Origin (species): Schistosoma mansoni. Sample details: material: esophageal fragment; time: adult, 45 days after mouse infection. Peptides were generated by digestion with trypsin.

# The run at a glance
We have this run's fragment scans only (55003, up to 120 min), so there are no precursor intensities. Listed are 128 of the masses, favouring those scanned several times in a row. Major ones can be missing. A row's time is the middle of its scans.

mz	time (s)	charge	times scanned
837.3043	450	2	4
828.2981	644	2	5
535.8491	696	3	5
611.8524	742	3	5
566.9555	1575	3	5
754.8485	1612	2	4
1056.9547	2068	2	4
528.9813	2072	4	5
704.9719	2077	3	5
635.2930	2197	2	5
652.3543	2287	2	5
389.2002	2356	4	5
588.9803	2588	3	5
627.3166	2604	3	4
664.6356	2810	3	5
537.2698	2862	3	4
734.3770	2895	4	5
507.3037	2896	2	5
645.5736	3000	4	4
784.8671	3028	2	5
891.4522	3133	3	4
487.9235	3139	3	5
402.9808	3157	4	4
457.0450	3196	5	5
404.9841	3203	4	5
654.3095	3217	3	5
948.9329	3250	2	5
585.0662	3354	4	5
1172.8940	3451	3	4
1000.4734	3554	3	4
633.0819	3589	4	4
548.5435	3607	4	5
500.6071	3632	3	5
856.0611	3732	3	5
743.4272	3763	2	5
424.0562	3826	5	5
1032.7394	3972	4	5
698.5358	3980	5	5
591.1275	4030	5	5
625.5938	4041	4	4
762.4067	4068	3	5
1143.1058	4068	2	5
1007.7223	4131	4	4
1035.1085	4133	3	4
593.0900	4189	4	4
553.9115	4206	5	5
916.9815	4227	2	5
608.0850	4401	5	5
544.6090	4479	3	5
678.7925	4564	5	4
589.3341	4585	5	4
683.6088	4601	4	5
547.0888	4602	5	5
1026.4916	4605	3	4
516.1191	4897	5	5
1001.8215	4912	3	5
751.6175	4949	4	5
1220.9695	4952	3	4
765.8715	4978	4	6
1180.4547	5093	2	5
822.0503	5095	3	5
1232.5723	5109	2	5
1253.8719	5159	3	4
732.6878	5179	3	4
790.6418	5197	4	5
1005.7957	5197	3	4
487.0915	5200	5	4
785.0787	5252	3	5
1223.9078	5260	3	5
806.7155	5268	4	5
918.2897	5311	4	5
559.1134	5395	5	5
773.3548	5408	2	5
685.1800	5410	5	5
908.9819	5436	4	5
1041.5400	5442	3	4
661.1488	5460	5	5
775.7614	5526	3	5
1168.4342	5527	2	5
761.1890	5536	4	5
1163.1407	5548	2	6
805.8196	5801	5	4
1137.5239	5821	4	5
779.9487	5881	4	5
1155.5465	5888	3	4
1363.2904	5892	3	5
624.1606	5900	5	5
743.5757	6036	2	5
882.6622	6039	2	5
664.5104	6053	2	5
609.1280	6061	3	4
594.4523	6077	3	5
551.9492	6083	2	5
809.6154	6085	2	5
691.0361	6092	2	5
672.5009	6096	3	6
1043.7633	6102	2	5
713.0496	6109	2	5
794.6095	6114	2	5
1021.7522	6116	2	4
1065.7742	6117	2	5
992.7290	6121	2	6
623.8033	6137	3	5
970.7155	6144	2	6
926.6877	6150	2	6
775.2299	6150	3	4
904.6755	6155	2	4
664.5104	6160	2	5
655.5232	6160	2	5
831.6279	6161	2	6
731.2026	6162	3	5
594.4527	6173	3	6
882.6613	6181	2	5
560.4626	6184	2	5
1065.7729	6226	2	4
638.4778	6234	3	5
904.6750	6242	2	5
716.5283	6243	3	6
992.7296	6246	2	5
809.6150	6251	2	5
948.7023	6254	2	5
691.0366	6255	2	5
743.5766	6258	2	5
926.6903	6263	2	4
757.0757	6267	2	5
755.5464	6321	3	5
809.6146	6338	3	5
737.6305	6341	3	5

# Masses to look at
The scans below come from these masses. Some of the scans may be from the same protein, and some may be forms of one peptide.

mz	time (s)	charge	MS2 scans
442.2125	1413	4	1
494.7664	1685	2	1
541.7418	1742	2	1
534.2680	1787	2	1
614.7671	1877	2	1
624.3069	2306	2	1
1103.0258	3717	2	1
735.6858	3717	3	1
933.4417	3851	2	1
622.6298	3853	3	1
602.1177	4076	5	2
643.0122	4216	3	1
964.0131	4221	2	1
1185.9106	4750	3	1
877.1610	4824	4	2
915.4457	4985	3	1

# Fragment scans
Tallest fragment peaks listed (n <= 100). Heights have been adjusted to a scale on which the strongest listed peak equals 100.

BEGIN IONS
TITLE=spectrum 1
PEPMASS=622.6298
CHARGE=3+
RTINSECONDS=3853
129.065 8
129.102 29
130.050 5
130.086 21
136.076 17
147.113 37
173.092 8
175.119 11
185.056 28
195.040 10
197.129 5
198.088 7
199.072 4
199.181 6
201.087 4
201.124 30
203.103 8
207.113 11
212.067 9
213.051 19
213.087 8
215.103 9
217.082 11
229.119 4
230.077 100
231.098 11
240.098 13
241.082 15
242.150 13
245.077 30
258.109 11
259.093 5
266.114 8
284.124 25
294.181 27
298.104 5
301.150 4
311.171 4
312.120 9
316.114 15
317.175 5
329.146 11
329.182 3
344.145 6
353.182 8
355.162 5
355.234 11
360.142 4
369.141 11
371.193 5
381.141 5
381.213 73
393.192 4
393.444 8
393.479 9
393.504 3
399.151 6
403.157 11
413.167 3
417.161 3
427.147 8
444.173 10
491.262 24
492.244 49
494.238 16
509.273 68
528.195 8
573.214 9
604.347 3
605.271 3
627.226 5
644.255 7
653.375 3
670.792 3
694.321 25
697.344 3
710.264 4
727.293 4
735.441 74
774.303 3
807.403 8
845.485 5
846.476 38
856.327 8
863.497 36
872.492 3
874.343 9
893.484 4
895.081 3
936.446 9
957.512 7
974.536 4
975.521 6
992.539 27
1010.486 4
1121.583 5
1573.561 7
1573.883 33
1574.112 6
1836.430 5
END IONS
Interpreted peaks: 129.102 y1-H2O, 130.086 y1-NH3, 147.113 y1, 173.092 internal-AT, 201.087 internal-EA, 203.103 internal-TE-CO, 212.067 b2-H2O, 213.051 b2-NH3, 213.087 internal-TE-H2O, 215.103 internal-VD, 217.082 internal-DE-CO, 230.077 b2, 231.098 internal-TE, 240.098 internal-EQ-H2O, 241.082 internal-EE-H2O, 242.150 internal-QL, 245.077 internal-DE, 258.109 internal-EQ, 259.093 internal-EE, 294.181 y2, 298.104 internal-DEA-H2O, 301.150 a3, 311.171 internal-IQS-H2O, 312.120 b3-NH3, 316.114 internal-DEA, 329.146 b3, 329.182 internal-IQS, 344.145 internal-VDE, 353.182 internal-EQL-H2O, 355.234 internal-QLI, 360.142 internal-TEE, 371.193 internal-EQL, 381.213 y3, 417.161 internal-DEAT, 427.147 b4-NH3, 444.173 b4, 491.262 y4-H2O, 492.244 y4-NH3, 509.273 y4, 573.214 b5, 604.347 y5-H2O, 627.226 b6-NH3, 644.255 b6, 727.293 b7-H2O, 735.441 y6, 845.485 y7-H2O, 846.476 y7-NH3, 856.327 b8-H2O, 863.497 y7, 874.343 b8, 974.536 y8-H2O, 975.521 y8-NH3, 992.539 y8, 1121.583 y9
Peptide call: DNVDEATEEQLIQSFK (high, 99%)
Source protein: Putative alpha-actinin (G4VBW4)

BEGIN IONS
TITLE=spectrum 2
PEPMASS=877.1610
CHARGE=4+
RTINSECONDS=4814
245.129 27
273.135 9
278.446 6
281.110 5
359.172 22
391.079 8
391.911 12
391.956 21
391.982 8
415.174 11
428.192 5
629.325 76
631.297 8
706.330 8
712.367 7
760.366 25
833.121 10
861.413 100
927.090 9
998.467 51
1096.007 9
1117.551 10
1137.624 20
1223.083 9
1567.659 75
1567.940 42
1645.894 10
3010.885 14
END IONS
Interpreted peaks: 245.129 internal-PF, 359.172 internal-PFN, 415.174 internal-NNW, 629.325 y5, 760.366 y6, 861.413 y7, 998.467 y8, 1223.083 y20²⁺
Peptide call: AAPFNNWMEQTEEDLRDTFIVHTMPEVER (low, 60%)
Source protein: Putative alpha-actinin (G4VBW4), if the peptide is right

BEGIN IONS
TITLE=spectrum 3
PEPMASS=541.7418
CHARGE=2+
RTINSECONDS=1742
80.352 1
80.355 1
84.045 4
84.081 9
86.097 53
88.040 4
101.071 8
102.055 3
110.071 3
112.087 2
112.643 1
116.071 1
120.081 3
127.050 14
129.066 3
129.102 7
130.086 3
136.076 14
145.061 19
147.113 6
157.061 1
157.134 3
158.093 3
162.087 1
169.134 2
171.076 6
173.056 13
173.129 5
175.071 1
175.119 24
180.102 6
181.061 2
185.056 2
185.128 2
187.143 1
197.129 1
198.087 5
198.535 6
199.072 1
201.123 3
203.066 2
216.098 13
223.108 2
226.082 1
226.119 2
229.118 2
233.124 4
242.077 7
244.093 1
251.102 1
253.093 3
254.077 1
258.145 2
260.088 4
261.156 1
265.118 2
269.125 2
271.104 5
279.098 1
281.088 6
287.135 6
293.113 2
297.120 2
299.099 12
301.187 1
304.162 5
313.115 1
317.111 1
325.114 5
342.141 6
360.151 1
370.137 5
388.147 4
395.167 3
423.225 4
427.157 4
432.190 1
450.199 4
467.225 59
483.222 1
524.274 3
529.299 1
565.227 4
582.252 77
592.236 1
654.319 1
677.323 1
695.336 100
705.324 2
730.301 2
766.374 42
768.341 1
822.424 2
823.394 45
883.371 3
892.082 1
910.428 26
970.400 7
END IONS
Interpreted peaks: 84.045 Imm-E-H2O, 86.097 Imm-L/I, 88.040 Imm-D, 101.071 internal-GA-CO, 102.055 Imm-E, 112.087 Imm-R-NH3, 129.066 internal-GA, 136.076 Imm-Y, 145.061 a2, 157.134 internal-AL-CO, 158.093 y1-NH3, 173.056 b2, 175.071 internal-DS-CO, 175.119 y1, 185.056 internal-DS-H2O, 185.128 internal-AL, 198.087 internal-SGA-H2O, 201.123 internal-LD-CO, 203.066 internal-DS, 216.098 internal-SGA, 229.118 internal-LD, 242.077 b3-H2O, 251.102 internal-DY-CO, 260.088 b3, 265.118 internal-YE-CO, 279.098 internal-DY, 287.135 y2-NH3, 293.113 internal-YE, 299.099 b4-H2O, 304.162 y2, 317.111 b4, 360.151 a5, 370.137 b5-H2O, 388.147 b5, 450.199 y3-NH3, 467.225 y3, 483.222 b6-H2O, 565.227 y4-NH3, 582.252 y4, 677.323 y5-H2O, 695.336 y5, 766.374 y6, 823.394 y7, 910.428 y8
Peptide call: GDSGALDYER (high, 99%)
Source protein: Putative alpha-actinin (G4VBW4)

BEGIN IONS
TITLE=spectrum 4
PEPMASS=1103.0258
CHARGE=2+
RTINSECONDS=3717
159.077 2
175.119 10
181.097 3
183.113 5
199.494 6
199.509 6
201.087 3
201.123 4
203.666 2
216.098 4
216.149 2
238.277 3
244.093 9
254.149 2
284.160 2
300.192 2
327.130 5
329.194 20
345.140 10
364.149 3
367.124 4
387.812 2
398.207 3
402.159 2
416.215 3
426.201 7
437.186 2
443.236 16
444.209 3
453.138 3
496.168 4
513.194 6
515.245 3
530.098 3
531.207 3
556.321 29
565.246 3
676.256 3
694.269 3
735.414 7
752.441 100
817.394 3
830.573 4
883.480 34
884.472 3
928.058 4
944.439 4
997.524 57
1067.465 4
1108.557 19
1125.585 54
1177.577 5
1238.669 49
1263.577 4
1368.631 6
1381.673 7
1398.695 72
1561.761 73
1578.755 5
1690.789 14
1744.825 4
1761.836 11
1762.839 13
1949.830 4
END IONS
Interpreted peaks: 159.077 internal-SA, 175.119 y1, 183.113 b2-H2O, 201.087 internal-AE, 201.123 b2, 216.098 internal-SAG, 244.093 internal-AGD, 254.149 b3-H2O, 329.194 y3, 364.149 internal-AEY, 416.215 a5, 426.201 b5-H2O, 437.186 internal-YC[Carbamidomethyl]L, 443.236 y4, 444.209 b5, 515.245 b6, 556.321 y5, 565.246 internal-YC[Carbamidomethyl]LQ, 735.414 y7-NH3, 752.441 y7, 883.480 y8, 997.524 y9, 1108.557 y10-NH3, 1125.585 y10, 1238.669 y11, 1381.673 y12-NH3, 1398.695 y12, 1561.761 y13, 1690.789 y14, 1761.836 y15, 1762.839 y15 13C
Peptide call: LSAGDAEYC[Carbamidomethyl]LQNMPVLNGPR (high, 99%)
Source protein: Putative alpha-actinin (G4VBW4)

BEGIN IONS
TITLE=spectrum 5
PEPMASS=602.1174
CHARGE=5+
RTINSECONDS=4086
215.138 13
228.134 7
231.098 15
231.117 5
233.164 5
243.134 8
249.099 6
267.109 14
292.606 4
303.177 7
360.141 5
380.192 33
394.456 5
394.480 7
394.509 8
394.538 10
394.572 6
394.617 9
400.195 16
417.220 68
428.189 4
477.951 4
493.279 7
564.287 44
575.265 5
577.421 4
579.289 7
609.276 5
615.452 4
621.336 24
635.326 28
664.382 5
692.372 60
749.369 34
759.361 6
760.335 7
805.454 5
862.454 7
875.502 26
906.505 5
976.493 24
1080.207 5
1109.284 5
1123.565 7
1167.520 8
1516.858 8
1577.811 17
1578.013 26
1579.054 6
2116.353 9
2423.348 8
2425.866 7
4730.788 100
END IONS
Interpreted peaks: 215.138 a2, 228.134 internal-LN, 231.098 internal-TE, 243.134 b2, 249.099 internal-EH-H2O, 267.109 internal-EH, 303.177 y2, 360.141 internal-TEE, 380.192 b3, 400.195 y3-NH3, 417.220 y3, 493.279 b4, 564.287 y4, 621.336 b5, 635.326 y5, 664.382 a6, 692.372 b6, 749.369 y6, 805.454 b7, 862.454 y7, 906.505 b8, 976.493 y8, 1123.565 y9
Peptide call: IEHIQALTEELNKLNHFNINAFNQR (high, 99%)
Source protein: Putative alpha-actinin (G4VBW4)

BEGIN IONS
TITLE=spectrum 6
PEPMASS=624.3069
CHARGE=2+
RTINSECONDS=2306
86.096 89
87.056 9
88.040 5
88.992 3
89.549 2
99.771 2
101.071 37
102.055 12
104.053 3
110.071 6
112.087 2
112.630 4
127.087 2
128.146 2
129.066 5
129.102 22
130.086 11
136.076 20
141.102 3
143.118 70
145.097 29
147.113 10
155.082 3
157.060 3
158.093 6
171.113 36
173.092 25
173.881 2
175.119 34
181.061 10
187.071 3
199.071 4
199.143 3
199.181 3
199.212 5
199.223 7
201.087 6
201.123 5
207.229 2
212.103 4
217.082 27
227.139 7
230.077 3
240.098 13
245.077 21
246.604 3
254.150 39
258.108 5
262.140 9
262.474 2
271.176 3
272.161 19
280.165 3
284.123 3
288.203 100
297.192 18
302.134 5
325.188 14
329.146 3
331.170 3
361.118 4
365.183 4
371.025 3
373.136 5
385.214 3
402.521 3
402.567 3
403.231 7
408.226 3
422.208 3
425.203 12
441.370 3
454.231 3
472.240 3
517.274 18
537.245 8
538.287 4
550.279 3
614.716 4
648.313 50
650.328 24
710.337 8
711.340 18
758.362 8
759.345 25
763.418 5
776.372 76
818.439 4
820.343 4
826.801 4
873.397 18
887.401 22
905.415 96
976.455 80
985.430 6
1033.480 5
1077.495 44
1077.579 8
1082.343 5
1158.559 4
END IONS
Interpreted peaks: 86.096 Imm-L/I, 87.056 Imm-N, 88.040 Imm-D, 101.071 Imm-Q, 102.055 Imm-E, 104.053 Imm-M, 112.087 Imm-R-NH3, 143.118 a2, 145.097 internal-TA-CO, 155.082 internal-TA-H2O, 158.093 y1-NH3, 171.113 b2, 173.092 internal-TA, 175.119 y1, 201.087 internal-AE, 230.077 internal-ND, 240.098 internal-EQ-H2O, 254.150 b3-H2O, 258.108 internal-EQ, 271.176 y2-NH3, 272.161 b3, 284.123 internal-TAE-H2O, 288.203 y2, 302.134 internal-TAE, 325.188 b4-H2O, 329.146 internal-AEQ, 361.118 internal-MND, 403.231 y3, 454.231 b5-H2O, 472.240 b5, 517.274 y4, 648.313 y5, 758.362 y6-H2O, 759.345 y6-NH3, 776.372 y6, 887.401 y7-H2O, 905.415 y7, 976.455 y8, 1077.495 y9
Peptide call: GLTAEQMNDLR (high, 99%)
Source protein: Putative alpha-actinin (G4VBW4)

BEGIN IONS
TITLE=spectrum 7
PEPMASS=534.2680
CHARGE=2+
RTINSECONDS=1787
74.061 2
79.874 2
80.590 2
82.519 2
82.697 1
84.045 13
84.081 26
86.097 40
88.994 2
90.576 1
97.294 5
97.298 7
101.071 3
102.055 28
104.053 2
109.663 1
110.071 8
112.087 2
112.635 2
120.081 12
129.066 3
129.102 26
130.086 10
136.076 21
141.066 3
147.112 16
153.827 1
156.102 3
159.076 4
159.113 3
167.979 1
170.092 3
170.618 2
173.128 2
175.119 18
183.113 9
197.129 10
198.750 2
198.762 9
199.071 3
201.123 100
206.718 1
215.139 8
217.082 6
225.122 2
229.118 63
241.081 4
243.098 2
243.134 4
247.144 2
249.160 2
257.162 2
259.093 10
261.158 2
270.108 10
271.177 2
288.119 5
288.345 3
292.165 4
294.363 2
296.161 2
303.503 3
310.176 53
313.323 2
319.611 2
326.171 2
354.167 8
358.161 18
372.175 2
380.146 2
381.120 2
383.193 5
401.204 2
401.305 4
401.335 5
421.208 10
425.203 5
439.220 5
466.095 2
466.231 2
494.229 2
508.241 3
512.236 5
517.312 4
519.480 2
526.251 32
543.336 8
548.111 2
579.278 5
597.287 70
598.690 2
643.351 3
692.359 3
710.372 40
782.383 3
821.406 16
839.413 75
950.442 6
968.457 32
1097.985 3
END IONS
Interpreted peaks: 84.045 Imm-E-H2O, 84.081 Imm-K-NH3, 86.097 Imm-L/I, 102.055 Imm-E, 129.102 y1-H2O, 130.086 y1-NH3, 136.076 Imm-Y, 141.066 internal-AS-H2O, 147.112 y1, 159.076 internal-AS, 199.071 internal-SE-H2O, 201.123 a2, 215.139 internal-EI-CO, 217.082 internal-SE, 225.122 internal-EI-H2O, 229.118 b2, 241.081 internal-EE-H2O, 243.134 internal-EI, 259.093 internal-EE, 270.108 internal-ASE-H2O, 288.119 internal-ASE, 292.165 y2-H2O, 310.176 y2, 354.167 internal-EEI-H2O, 358.161 b3, 372.175 internal-EEI, 380.146 internal-SEY, 401.204 internal-EIAS, 421.208 y3-H2O, 439.220 y3, 508.241 y4-H2O, 526.251 y4, 579.278 y5-H2O, 597.287 y5, 692.359 y6-H2O, 710.372 y6, 821.406 y7-H2O, 839.413 y7, 950.442 y8-H2O, 968.457 y8
Peptide call: VEEIASEYK (high, 99%)
Source protein: Putative alpha-actinin (G4VBW4)

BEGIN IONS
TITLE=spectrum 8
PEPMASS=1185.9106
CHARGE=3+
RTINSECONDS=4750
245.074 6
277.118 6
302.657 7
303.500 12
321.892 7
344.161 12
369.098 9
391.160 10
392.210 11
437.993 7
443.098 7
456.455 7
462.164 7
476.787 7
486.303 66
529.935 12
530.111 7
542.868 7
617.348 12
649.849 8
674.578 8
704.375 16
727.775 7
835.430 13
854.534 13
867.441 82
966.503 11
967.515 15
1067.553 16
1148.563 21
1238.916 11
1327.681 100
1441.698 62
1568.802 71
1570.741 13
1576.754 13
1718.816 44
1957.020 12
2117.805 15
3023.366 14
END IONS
Interpreted peaks: 245.074 internal-ED, 277.118 internal-FE, 391.160 internal-FEN, 486.303 y4, 617.348 y5, 704.375 y6, 835.430 b7, 867.441 y7, 966.503 y8, 1067.553 y9, 1148.563 b10, 1327.681 y11, 1441.698 y12, 1570.741 y13, 1576.754 b14
Peptide call: LNELEHVNQALEDAYVFENPYTVYSMPTLR (fairly high, 90%)
Source protein: Putative alpha-actinin (G4VBW4)

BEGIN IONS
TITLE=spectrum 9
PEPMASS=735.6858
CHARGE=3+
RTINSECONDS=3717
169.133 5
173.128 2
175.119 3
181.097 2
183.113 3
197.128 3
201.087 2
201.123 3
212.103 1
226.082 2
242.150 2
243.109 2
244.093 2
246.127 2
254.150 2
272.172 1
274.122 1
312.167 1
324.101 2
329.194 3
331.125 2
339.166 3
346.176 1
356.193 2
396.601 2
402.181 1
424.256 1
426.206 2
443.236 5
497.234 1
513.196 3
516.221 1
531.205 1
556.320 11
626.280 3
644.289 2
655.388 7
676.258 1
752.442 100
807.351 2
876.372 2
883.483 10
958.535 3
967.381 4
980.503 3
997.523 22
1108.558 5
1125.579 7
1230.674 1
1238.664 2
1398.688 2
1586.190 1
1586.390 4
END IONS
The same neutral mass as scan 4, at another charge and at about the same time. Shared peaks include that scan's y4, y5, y7, y8, y9, y10, y11 and y12.
Interpreted peaks: 169.133 internal-PV-CO, 173.128 a2, 175.119 y1, 183.113 b2-H2O, 197.128 internal-PV, 201.087 internal-AE, 201.123 b2, 242.150 internal-LQ, 243.109 internal-QN, 244.093 internal-AGD, 246.127 internal-C[Carbamidomethyl]L-CO, 254.150 b3-H2O, 272.172 y2, 274.122 internal-C[Carbamidomethyl]L, 312.167 y3-NH3, 324.101 internal-YC[Carbamidomethyl], 329.194 y3, 331.125 internal-SAGD, 356.193 internal-LQN, 402.181 internal-C[Carbamidomethyl]LQ, 424.256 internal-PVLN, 443.236 y4, 497.234 b6-H2O, 516.221 internal-C[Carbamidomethyl]LQN, 556.320 y5, 626.280 b7-H2O, 644.289 b7, 655.388 y6, 752.442 y7, 807.351 b8, 883.483 y8, 967.381 b9, 980.503 y9-NH3, 997.523 y9, 1108.558 y10-NH3, 1125.579 y10, 1238.664 y11, 1398.688 y12
Peptide call: LSAGDAEYC[Carbamidomethyl]LQNMPVLNGPR (high, 99%)
Source protein: Putative alpha-actinin (G4VBW4)

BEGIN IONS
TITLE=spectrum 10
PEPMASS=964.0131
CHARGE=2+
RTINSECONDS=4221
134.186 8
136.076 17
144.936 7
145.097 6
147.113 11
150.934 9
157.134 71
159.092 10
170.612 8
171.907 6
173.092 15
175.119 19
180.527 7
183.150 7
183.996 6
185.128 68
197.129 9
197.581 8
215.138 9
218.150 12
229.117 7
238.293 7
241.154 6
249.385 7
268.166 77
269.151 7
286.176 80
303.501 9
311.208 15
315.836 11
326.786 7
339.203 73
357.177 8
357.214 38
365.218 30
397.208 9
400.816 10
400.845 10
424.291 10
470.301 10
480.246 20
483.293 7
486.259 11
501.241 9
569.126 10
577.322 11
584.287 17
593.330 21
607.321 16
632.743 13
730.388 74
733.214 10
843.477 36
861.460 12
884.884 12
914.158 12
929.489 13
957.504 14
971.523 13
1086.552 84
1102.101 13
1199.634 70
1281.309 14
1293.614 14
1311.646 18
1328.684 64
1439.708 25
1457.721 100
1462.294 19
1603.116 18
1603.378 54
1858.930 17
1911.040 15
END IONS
Interpreted peaks: 145.097 internal-TA-CO, 147.113 y1, 157.134 a2, 173.092 internal-TA, 185.128 b2, 197.129 internal-LT-H2O, 215.138 internal-LT, 218.150 y2, 229.117 internal-ID, 268.166 b3-H2O, 286.176 b3, 339.203 b4-H2O, 357.177 internal-IDQ, 357.214 b4, 365.218 y3, 470.301 b5, 480.246 y4, 593.330 y5, 730.388 y6, 843.477 y7, 971.523 y8, 1086.552 y9, 1199.634 y10, 1311.646 y11-NH3, 1328.684 y11, 1439.708 y12-H2O, 1457.721 y12
Peptide call: ALTALEEIDQLHLDFAK (high, 99%)
Source protein: Putative alpha-actinin (G4VBW4)

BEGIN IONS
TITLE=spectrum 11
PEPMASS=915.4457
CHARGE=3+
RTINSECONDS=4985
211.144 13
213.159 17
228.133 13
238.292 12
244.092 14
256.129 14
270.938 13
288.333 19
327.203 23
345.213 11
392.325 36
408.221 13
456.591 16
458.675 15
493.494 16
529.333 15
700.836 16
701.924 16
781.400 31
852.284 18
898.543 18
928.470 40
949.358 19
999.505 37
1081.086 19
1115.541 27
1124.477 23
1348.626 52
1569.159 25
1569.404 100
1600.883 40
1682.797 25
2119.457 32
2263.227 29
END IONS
Interpreted peaks: 213.159 b2, 327.203 b3, 781.400 y6, 928.470 y7, 999.505 y8, 1348.626 y11
Peptide call: IVNEVDPGHTGYISFDAFLNFMTR picked at isotope +1 (fairly high, 90%)
Source protein: Putative alpha-actinin (G4VBW4)

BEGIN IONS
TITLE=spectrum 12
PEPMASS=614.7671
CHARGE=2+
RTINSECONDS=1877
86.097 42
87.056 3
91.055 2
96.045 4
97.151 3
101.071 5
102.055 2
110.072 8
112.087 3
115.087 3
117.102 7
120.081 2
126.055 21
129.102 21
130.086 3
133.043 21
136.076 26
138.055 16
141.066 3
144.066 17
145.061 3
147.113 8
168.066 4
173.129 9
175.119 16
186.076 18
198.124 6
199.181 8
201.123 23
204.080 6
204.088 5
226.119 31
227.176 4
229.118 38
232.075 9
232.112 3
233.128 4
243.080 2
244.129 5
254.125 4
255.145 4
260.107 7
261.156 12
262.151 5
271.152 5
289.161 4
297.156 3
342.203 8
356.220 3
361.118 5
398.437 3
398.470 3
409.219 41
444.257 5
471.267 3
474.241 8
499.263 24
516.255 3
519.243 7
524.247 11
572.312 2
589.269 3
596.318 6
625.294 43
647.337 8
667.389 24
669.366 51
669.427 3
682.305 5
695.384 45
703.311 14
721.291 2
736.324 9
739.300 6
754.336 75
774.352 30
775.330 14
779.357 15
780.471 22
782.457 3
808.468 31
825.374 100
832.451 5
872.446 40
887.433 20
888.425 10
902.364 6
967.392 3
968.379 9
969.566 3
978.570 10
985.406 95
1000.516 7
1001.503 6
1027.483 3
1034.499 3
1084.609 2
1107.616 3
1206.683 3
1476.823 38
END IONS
Interpreted peaks: 102.055 Imm-E, 112.087 Imm-R-NH3, 120.081 Imm-F, 133.043 Imm-C(cam), 145.061 b2, 175.119 y1, 226.119 b3-H2O, 244.129 b3, 262.151 y2, 361.118 internal-C[Carbamidomethyl]AE, 409.219 y3, 524.247 y4, 625.294 y5, 736.324 y6-H2O, 754.336 y6, 825.374 y7, 967.392 b9, 968.379 y8-NH3, 985.406 y8
Peptide call: GSVC[Carbamidomethyl]AETDFSR (high, 99%)
Source protein: Putative alpha-actinin (G4VBW4)
Likely interfering peptide: VEIIANDQGNR (2+), giving 229.118 b2, 289.161 y2, 342.203 b3, 474.241 y4, 589.269 y5, 703.311 y6, 774.352 y7, 887.433 y8, 1000.516 y9

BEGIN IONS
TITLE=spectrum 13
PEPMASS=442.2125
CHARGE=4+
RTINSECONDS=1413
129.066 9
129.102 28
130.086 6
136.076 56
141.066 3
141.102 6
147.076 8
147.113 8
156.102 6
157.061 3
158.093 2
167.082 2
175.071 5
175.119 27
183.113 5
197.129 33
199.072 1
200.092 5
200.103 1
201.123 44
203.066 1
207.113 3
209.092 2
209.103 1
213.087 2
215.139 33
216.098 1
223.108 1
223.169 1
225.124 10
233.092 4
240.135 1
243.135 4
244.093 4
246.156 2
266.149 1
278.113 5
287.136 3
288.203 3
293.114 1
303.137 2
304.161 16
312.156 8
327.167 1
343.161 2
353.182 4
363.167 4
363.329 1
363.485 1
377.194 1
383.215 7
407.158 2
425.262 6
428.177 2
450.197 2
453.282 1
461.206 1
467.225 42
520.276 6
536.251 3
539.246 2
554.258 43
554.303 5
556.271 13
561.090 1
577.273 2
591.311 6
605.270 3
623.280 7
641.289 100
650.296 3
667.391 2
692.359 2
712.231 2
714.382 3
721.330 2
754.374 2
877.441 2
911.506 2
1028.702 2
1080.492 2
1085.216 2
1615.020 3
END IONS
Interpreted peaks: 158.093 y1-NH3, 175.119 y1, 246.156 y2, 377.194 b3-H2O, 383.215 y3, 461.206 y8-NH3²⁺, 520.276 y4, 591.311 y5, 692.359 y6
Peptide call: KHEAFQSDMTAHHAR (fairly high, 90%)
Source protein: Putative alpha-actinin (G4VBW4)

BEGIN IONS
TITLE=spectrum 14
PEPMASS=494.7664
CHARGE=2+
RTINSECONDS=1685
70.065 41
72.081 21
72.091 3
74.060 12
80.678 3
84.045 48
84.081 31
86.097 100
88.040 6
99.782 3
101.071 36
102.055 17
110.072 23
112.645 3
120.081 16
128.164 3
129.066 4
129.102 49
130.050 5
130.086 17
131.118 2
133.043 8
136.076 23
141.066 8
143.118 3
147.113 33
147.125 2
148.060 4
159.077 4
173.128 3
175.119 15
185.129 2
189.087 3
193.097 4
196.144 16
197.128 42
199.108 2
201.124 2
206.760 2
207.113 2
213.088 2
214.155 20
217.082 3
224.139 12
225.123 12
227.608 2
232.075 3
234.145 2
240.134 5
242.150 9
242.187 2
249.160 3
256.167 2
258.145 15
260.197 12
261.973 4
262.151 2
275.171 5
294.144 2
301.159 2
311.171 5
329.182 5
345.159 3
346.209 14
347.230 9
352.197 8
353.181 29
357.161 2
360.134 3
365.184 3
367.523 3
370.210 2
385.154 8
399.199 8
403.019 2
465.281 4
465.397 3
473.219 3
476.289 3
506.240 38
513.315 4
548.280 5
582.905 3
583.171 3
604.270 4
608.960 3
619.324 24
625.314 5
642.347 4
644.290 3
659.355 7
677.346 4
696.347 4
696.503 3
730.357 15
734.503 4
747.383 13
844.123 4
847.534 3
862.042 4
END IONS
Interpreted peaks: 84.045 Imm-Q-NH3, 84.081 Imm-K-NH3, 86.097 Imm-L/I, 101.071 a1, 129.102 y1-H2O, 130.086 y1-NH3, 133.043 Imm-C(cam), 147.113 y1, 214.155 a2, 224.139 b2-H2O, 225.123 b2-NH3, 232.075 internal-C[Carbamidomethyl]A, 242.150 b2, 258.145 y2-NH3, 275.171 y2, 329.182 y3-NH3, 345.159 internal-LC[Carbamidomethyl]A, 346.209 y3, 352.197 b3-H2O, 353.181 b3-NH3, 360.134 internal-C[Carbamidomethyl]AQ, 370.210 b3, 465.281 b4-H2O, 473.219 internal-QLC[Carbamidomethyl]A, 506.240 y4, 619.324 y5, 625.314 b5-H2O, 696.347 b6-H2O, 730.357 y6-NH3, 747.383 y6
Peptide call: QLQLC[Carbamidomethyl]AQK (high, 99%)
Source protein: Putative alpha-actinin (G4VBW4)

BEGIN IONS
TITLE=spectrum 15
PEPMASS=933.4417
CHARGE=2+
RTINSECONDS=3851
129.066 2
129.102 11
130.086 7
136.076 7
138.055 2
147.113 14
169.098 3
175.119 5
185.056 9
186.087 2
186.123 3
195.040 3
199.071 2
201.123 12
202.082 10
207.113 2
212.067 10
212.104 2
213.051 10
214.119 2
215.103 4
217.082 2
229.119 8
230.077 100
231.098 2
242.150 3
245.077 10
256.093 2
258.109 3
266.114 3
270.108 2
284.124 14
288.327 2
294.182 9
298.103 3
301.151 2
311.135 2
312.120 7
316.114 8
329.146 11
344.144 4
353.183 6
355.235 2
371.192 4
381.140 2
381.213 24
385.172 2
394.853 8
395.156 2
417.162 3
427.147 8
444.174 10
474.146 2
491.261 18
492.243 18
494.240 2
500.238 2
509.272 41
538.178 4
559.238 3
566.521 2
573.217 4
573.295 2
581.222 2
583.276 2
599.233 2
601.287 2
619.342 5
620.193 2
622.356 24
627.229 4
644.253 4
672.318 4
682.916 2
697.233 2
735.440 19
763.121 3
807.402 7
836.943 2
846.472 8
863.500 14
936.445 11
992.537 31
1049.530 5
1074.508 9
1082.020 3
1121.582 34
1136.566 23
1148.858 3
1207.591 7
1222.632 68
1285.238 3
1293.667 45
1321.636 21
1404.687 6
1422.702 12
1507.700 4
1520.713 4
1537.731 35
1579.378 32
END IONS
The same neutral mass as scan 1, in a different charge state and at about the same time. The peaks in common include scan 1's y1, y2, y3, y4, y6, y7, y8 and y9.
Interpreted peaks: 129.102 y1-H2O, 130.086 y1-NH3, 147.113 y1, 186.123 internal-NV-CO, 202.082 a2, 212.067 b2-H2O, 213.051 b2-NH3, 214.119 internal-NV, 215.103 internal-VD, 217.082 internal-DE-CO, 230.077 b2, 231.098 internal-TE, 242.150 internal-QL, 245.077 internal-DE, 258.109 internal-EQ, 294.182 y2, 298.103 internal-DEA-H2O, 301.151 a3, 311.135 b3-H2O, 312.120 b3-NH3, 316.114 internal-DEA, 329.146 b3, 344.144 internal-VDE, 353.183 internal-EQL-H2O, 355.235 internal-QLI, 371.192 internal-EQL, 381.213 y3, 417.162 internal-DEAT, 427.147 b4-NH3, 444.174 b4, 491.261 y4-H2O, 492.243 y4-NH3, 500.238 internal-EEQL, 509.272 y4, 573.217 b5, 622.356 y5, 627.229 b6-NH3, 644.253 b6, 735.440 y6, 846.472 y7-NH3, 863.500 y7, 992.537 y8, 1121.582 y9, 1222.632 y10, 1293.667 y11, 1422.702 y12, 1520.713 y13-NH3, 1537.731 y13
Peptide call: DNVDEATEEQLIQSFK (high, 99%)
Source protein: Putative alpha-actinin (G4VBW4)

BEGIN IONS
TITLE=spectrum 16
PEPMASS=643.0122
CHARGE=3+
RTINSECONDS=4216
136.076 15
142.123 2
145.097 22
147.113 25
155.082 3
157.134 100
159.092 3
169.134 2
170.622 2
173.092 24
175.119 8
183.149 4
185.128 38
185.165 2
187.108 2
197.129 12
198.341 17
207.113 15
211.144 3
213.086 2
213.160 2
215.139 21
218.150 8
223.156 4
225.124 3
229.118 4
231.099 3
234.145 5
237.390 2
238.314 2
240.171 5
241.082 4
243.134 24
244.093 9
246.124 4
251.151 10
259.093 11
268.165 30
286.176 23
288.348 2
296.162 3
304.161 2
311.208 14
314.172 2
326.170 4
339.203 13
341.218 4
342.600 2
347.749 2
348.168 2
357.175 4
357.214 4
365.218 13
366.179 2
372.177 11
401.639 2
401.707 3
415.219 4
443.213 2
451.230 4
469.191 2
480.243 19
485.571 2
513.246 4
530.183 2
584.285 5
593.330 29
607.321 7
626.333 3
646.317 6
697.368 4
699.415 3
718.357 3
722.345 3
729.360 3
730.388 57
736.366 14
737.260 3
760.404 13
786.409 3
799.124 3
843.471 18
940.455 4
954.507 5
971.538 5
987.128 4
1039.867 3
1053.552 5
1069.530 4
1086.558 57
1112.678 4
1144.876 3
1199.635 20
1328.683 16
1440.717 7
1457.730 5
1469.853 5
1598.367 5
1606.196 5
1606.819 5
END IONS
The same neutral mass as scan 10, at another charge and at about the same time. The peaks in common include scan 10's y5, y6, y7, y8, y9, y10, y11 and y12.
Interpreted peaks: 145.097 internal-TA-CO, 147.113 y1, 155.082 internal-TA-H2O, 157.134 a2, 173.092 internal-TA, 185.128 b2, 197.129 internal-LT-H2O, 215.139 internal-LT, 218.150 y2, 223.156 internal-LH-CO, 225.124 internal-LE-H2O, 229.118 internal-ID, 231.099 internal-EE-CO, 241.082 internal-EE-H2O, 243.134 internal-LE, 244.093 internal-DQ, 251.151 internal-LH, 259.093 internal-EE, 268.165 b3-H2O, 286.176 b3, 296.162 internal-ALE-H2O, 314.172 internal-ALE, 339.203 b4-H2O, 357.175 internal-IDQ, 357.214 b4, 365.218 y3, 366.179 internal-HLD, 372.177 internal-LEE, 415.219 internal-TALE, 443.213 internal-ALEE, 480.243 y4, 513.246 internal-HLDF, 593.330 y5, 729.360 y12²⁺, 730.388 y6, 843.471 y7, 954.507 y8-NH3, 971.538 y8, 1069.530 y9-NH3, 1086.558 y9, 1199.635 y10, 1328.683 y11, 1457.730 y12
Peptide call: ALTALEEIDQLHLDFAK (high, 99%)
Source protein: Putative alpha-actinin (G4VBW4)

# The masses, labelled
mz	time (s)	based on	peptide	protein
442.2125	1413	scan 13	KHEAFQSDMTAHHAR	Putative alpha-actinin (G4VBW4)
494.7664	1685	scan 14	QLQLC[Carbamidomethyl]AQK	Putative alpha-actinin (G4VBW4)
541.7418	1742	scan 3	GDSGALDYER	Putative alpha-actinin (G4VBW4)
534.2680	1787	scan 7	VEEIASEYK	Putative alpha-actinin (G4VBW4)
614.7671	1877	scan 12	GSVC[Carbamidomethyl]AETDFSR	Putative alpha-actinin (G4VBW4)
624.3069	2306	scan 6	GLTAEQMNDLR	Putative alpha-actinin (G4VBW4)
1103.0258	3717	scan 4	LSAGDAEYC[Carbamidomethyl]LQNMPVLNGPR	Putative alpha-actinin (G4VBW4)
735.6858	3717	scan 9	LSAGDAEYC[Carbamidomethyl]LQNMPVLNGPR	Putative alpha-actinin (G4VBW4)
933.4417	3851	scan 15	DNVDEATEEQLIQSFK	Putative alpha-actinin (G4VBW4)
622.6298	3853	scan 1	DNVDEATEEQLIQSFK	Putative alpha-actinin (G4VBW4)
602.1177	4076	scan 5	IEHIQALTEELNKLNHFNINAFNQR	Putative alpha-actinin (G4VBW4)
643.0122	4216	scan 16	ALTALEEIDQLHLDFAK	Putative alpha-actinin (G4VBW4)
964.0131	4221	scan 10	ALTALEEIDQLHLDFAK	Putative alpha-actinin (G4VBW4)
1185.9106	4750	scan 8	LNELEHVNQALEDAYVFENPYTVYSMPTLR	Putative alpha-actinin (G4VBW4)
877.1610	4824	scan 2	AAPFNNWMEQTEEDLRDTFIVHTMPEVER (uncertain)	Putative alpha-actinin (G4VBW4), if the peptide is right
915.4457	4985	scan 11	IVNEVDPGHTGYISFDAFLNFMTR picked at isotope +1	Putative alpha-actinin (G4VBW4)

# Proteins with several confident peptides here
- Scans 1, 3, 4, 5, 6, 7, 8, 9, 10, 11, 12, 13, 14, 15 and 16: 12 peptides of Putative alpha-actinin (G4VBW4). These scans cover residues 435-474, 499-515, 566-582, 684-713, 741-751, 798-848 and 866-895 of its 906 residues. Scan 2 may belong here too.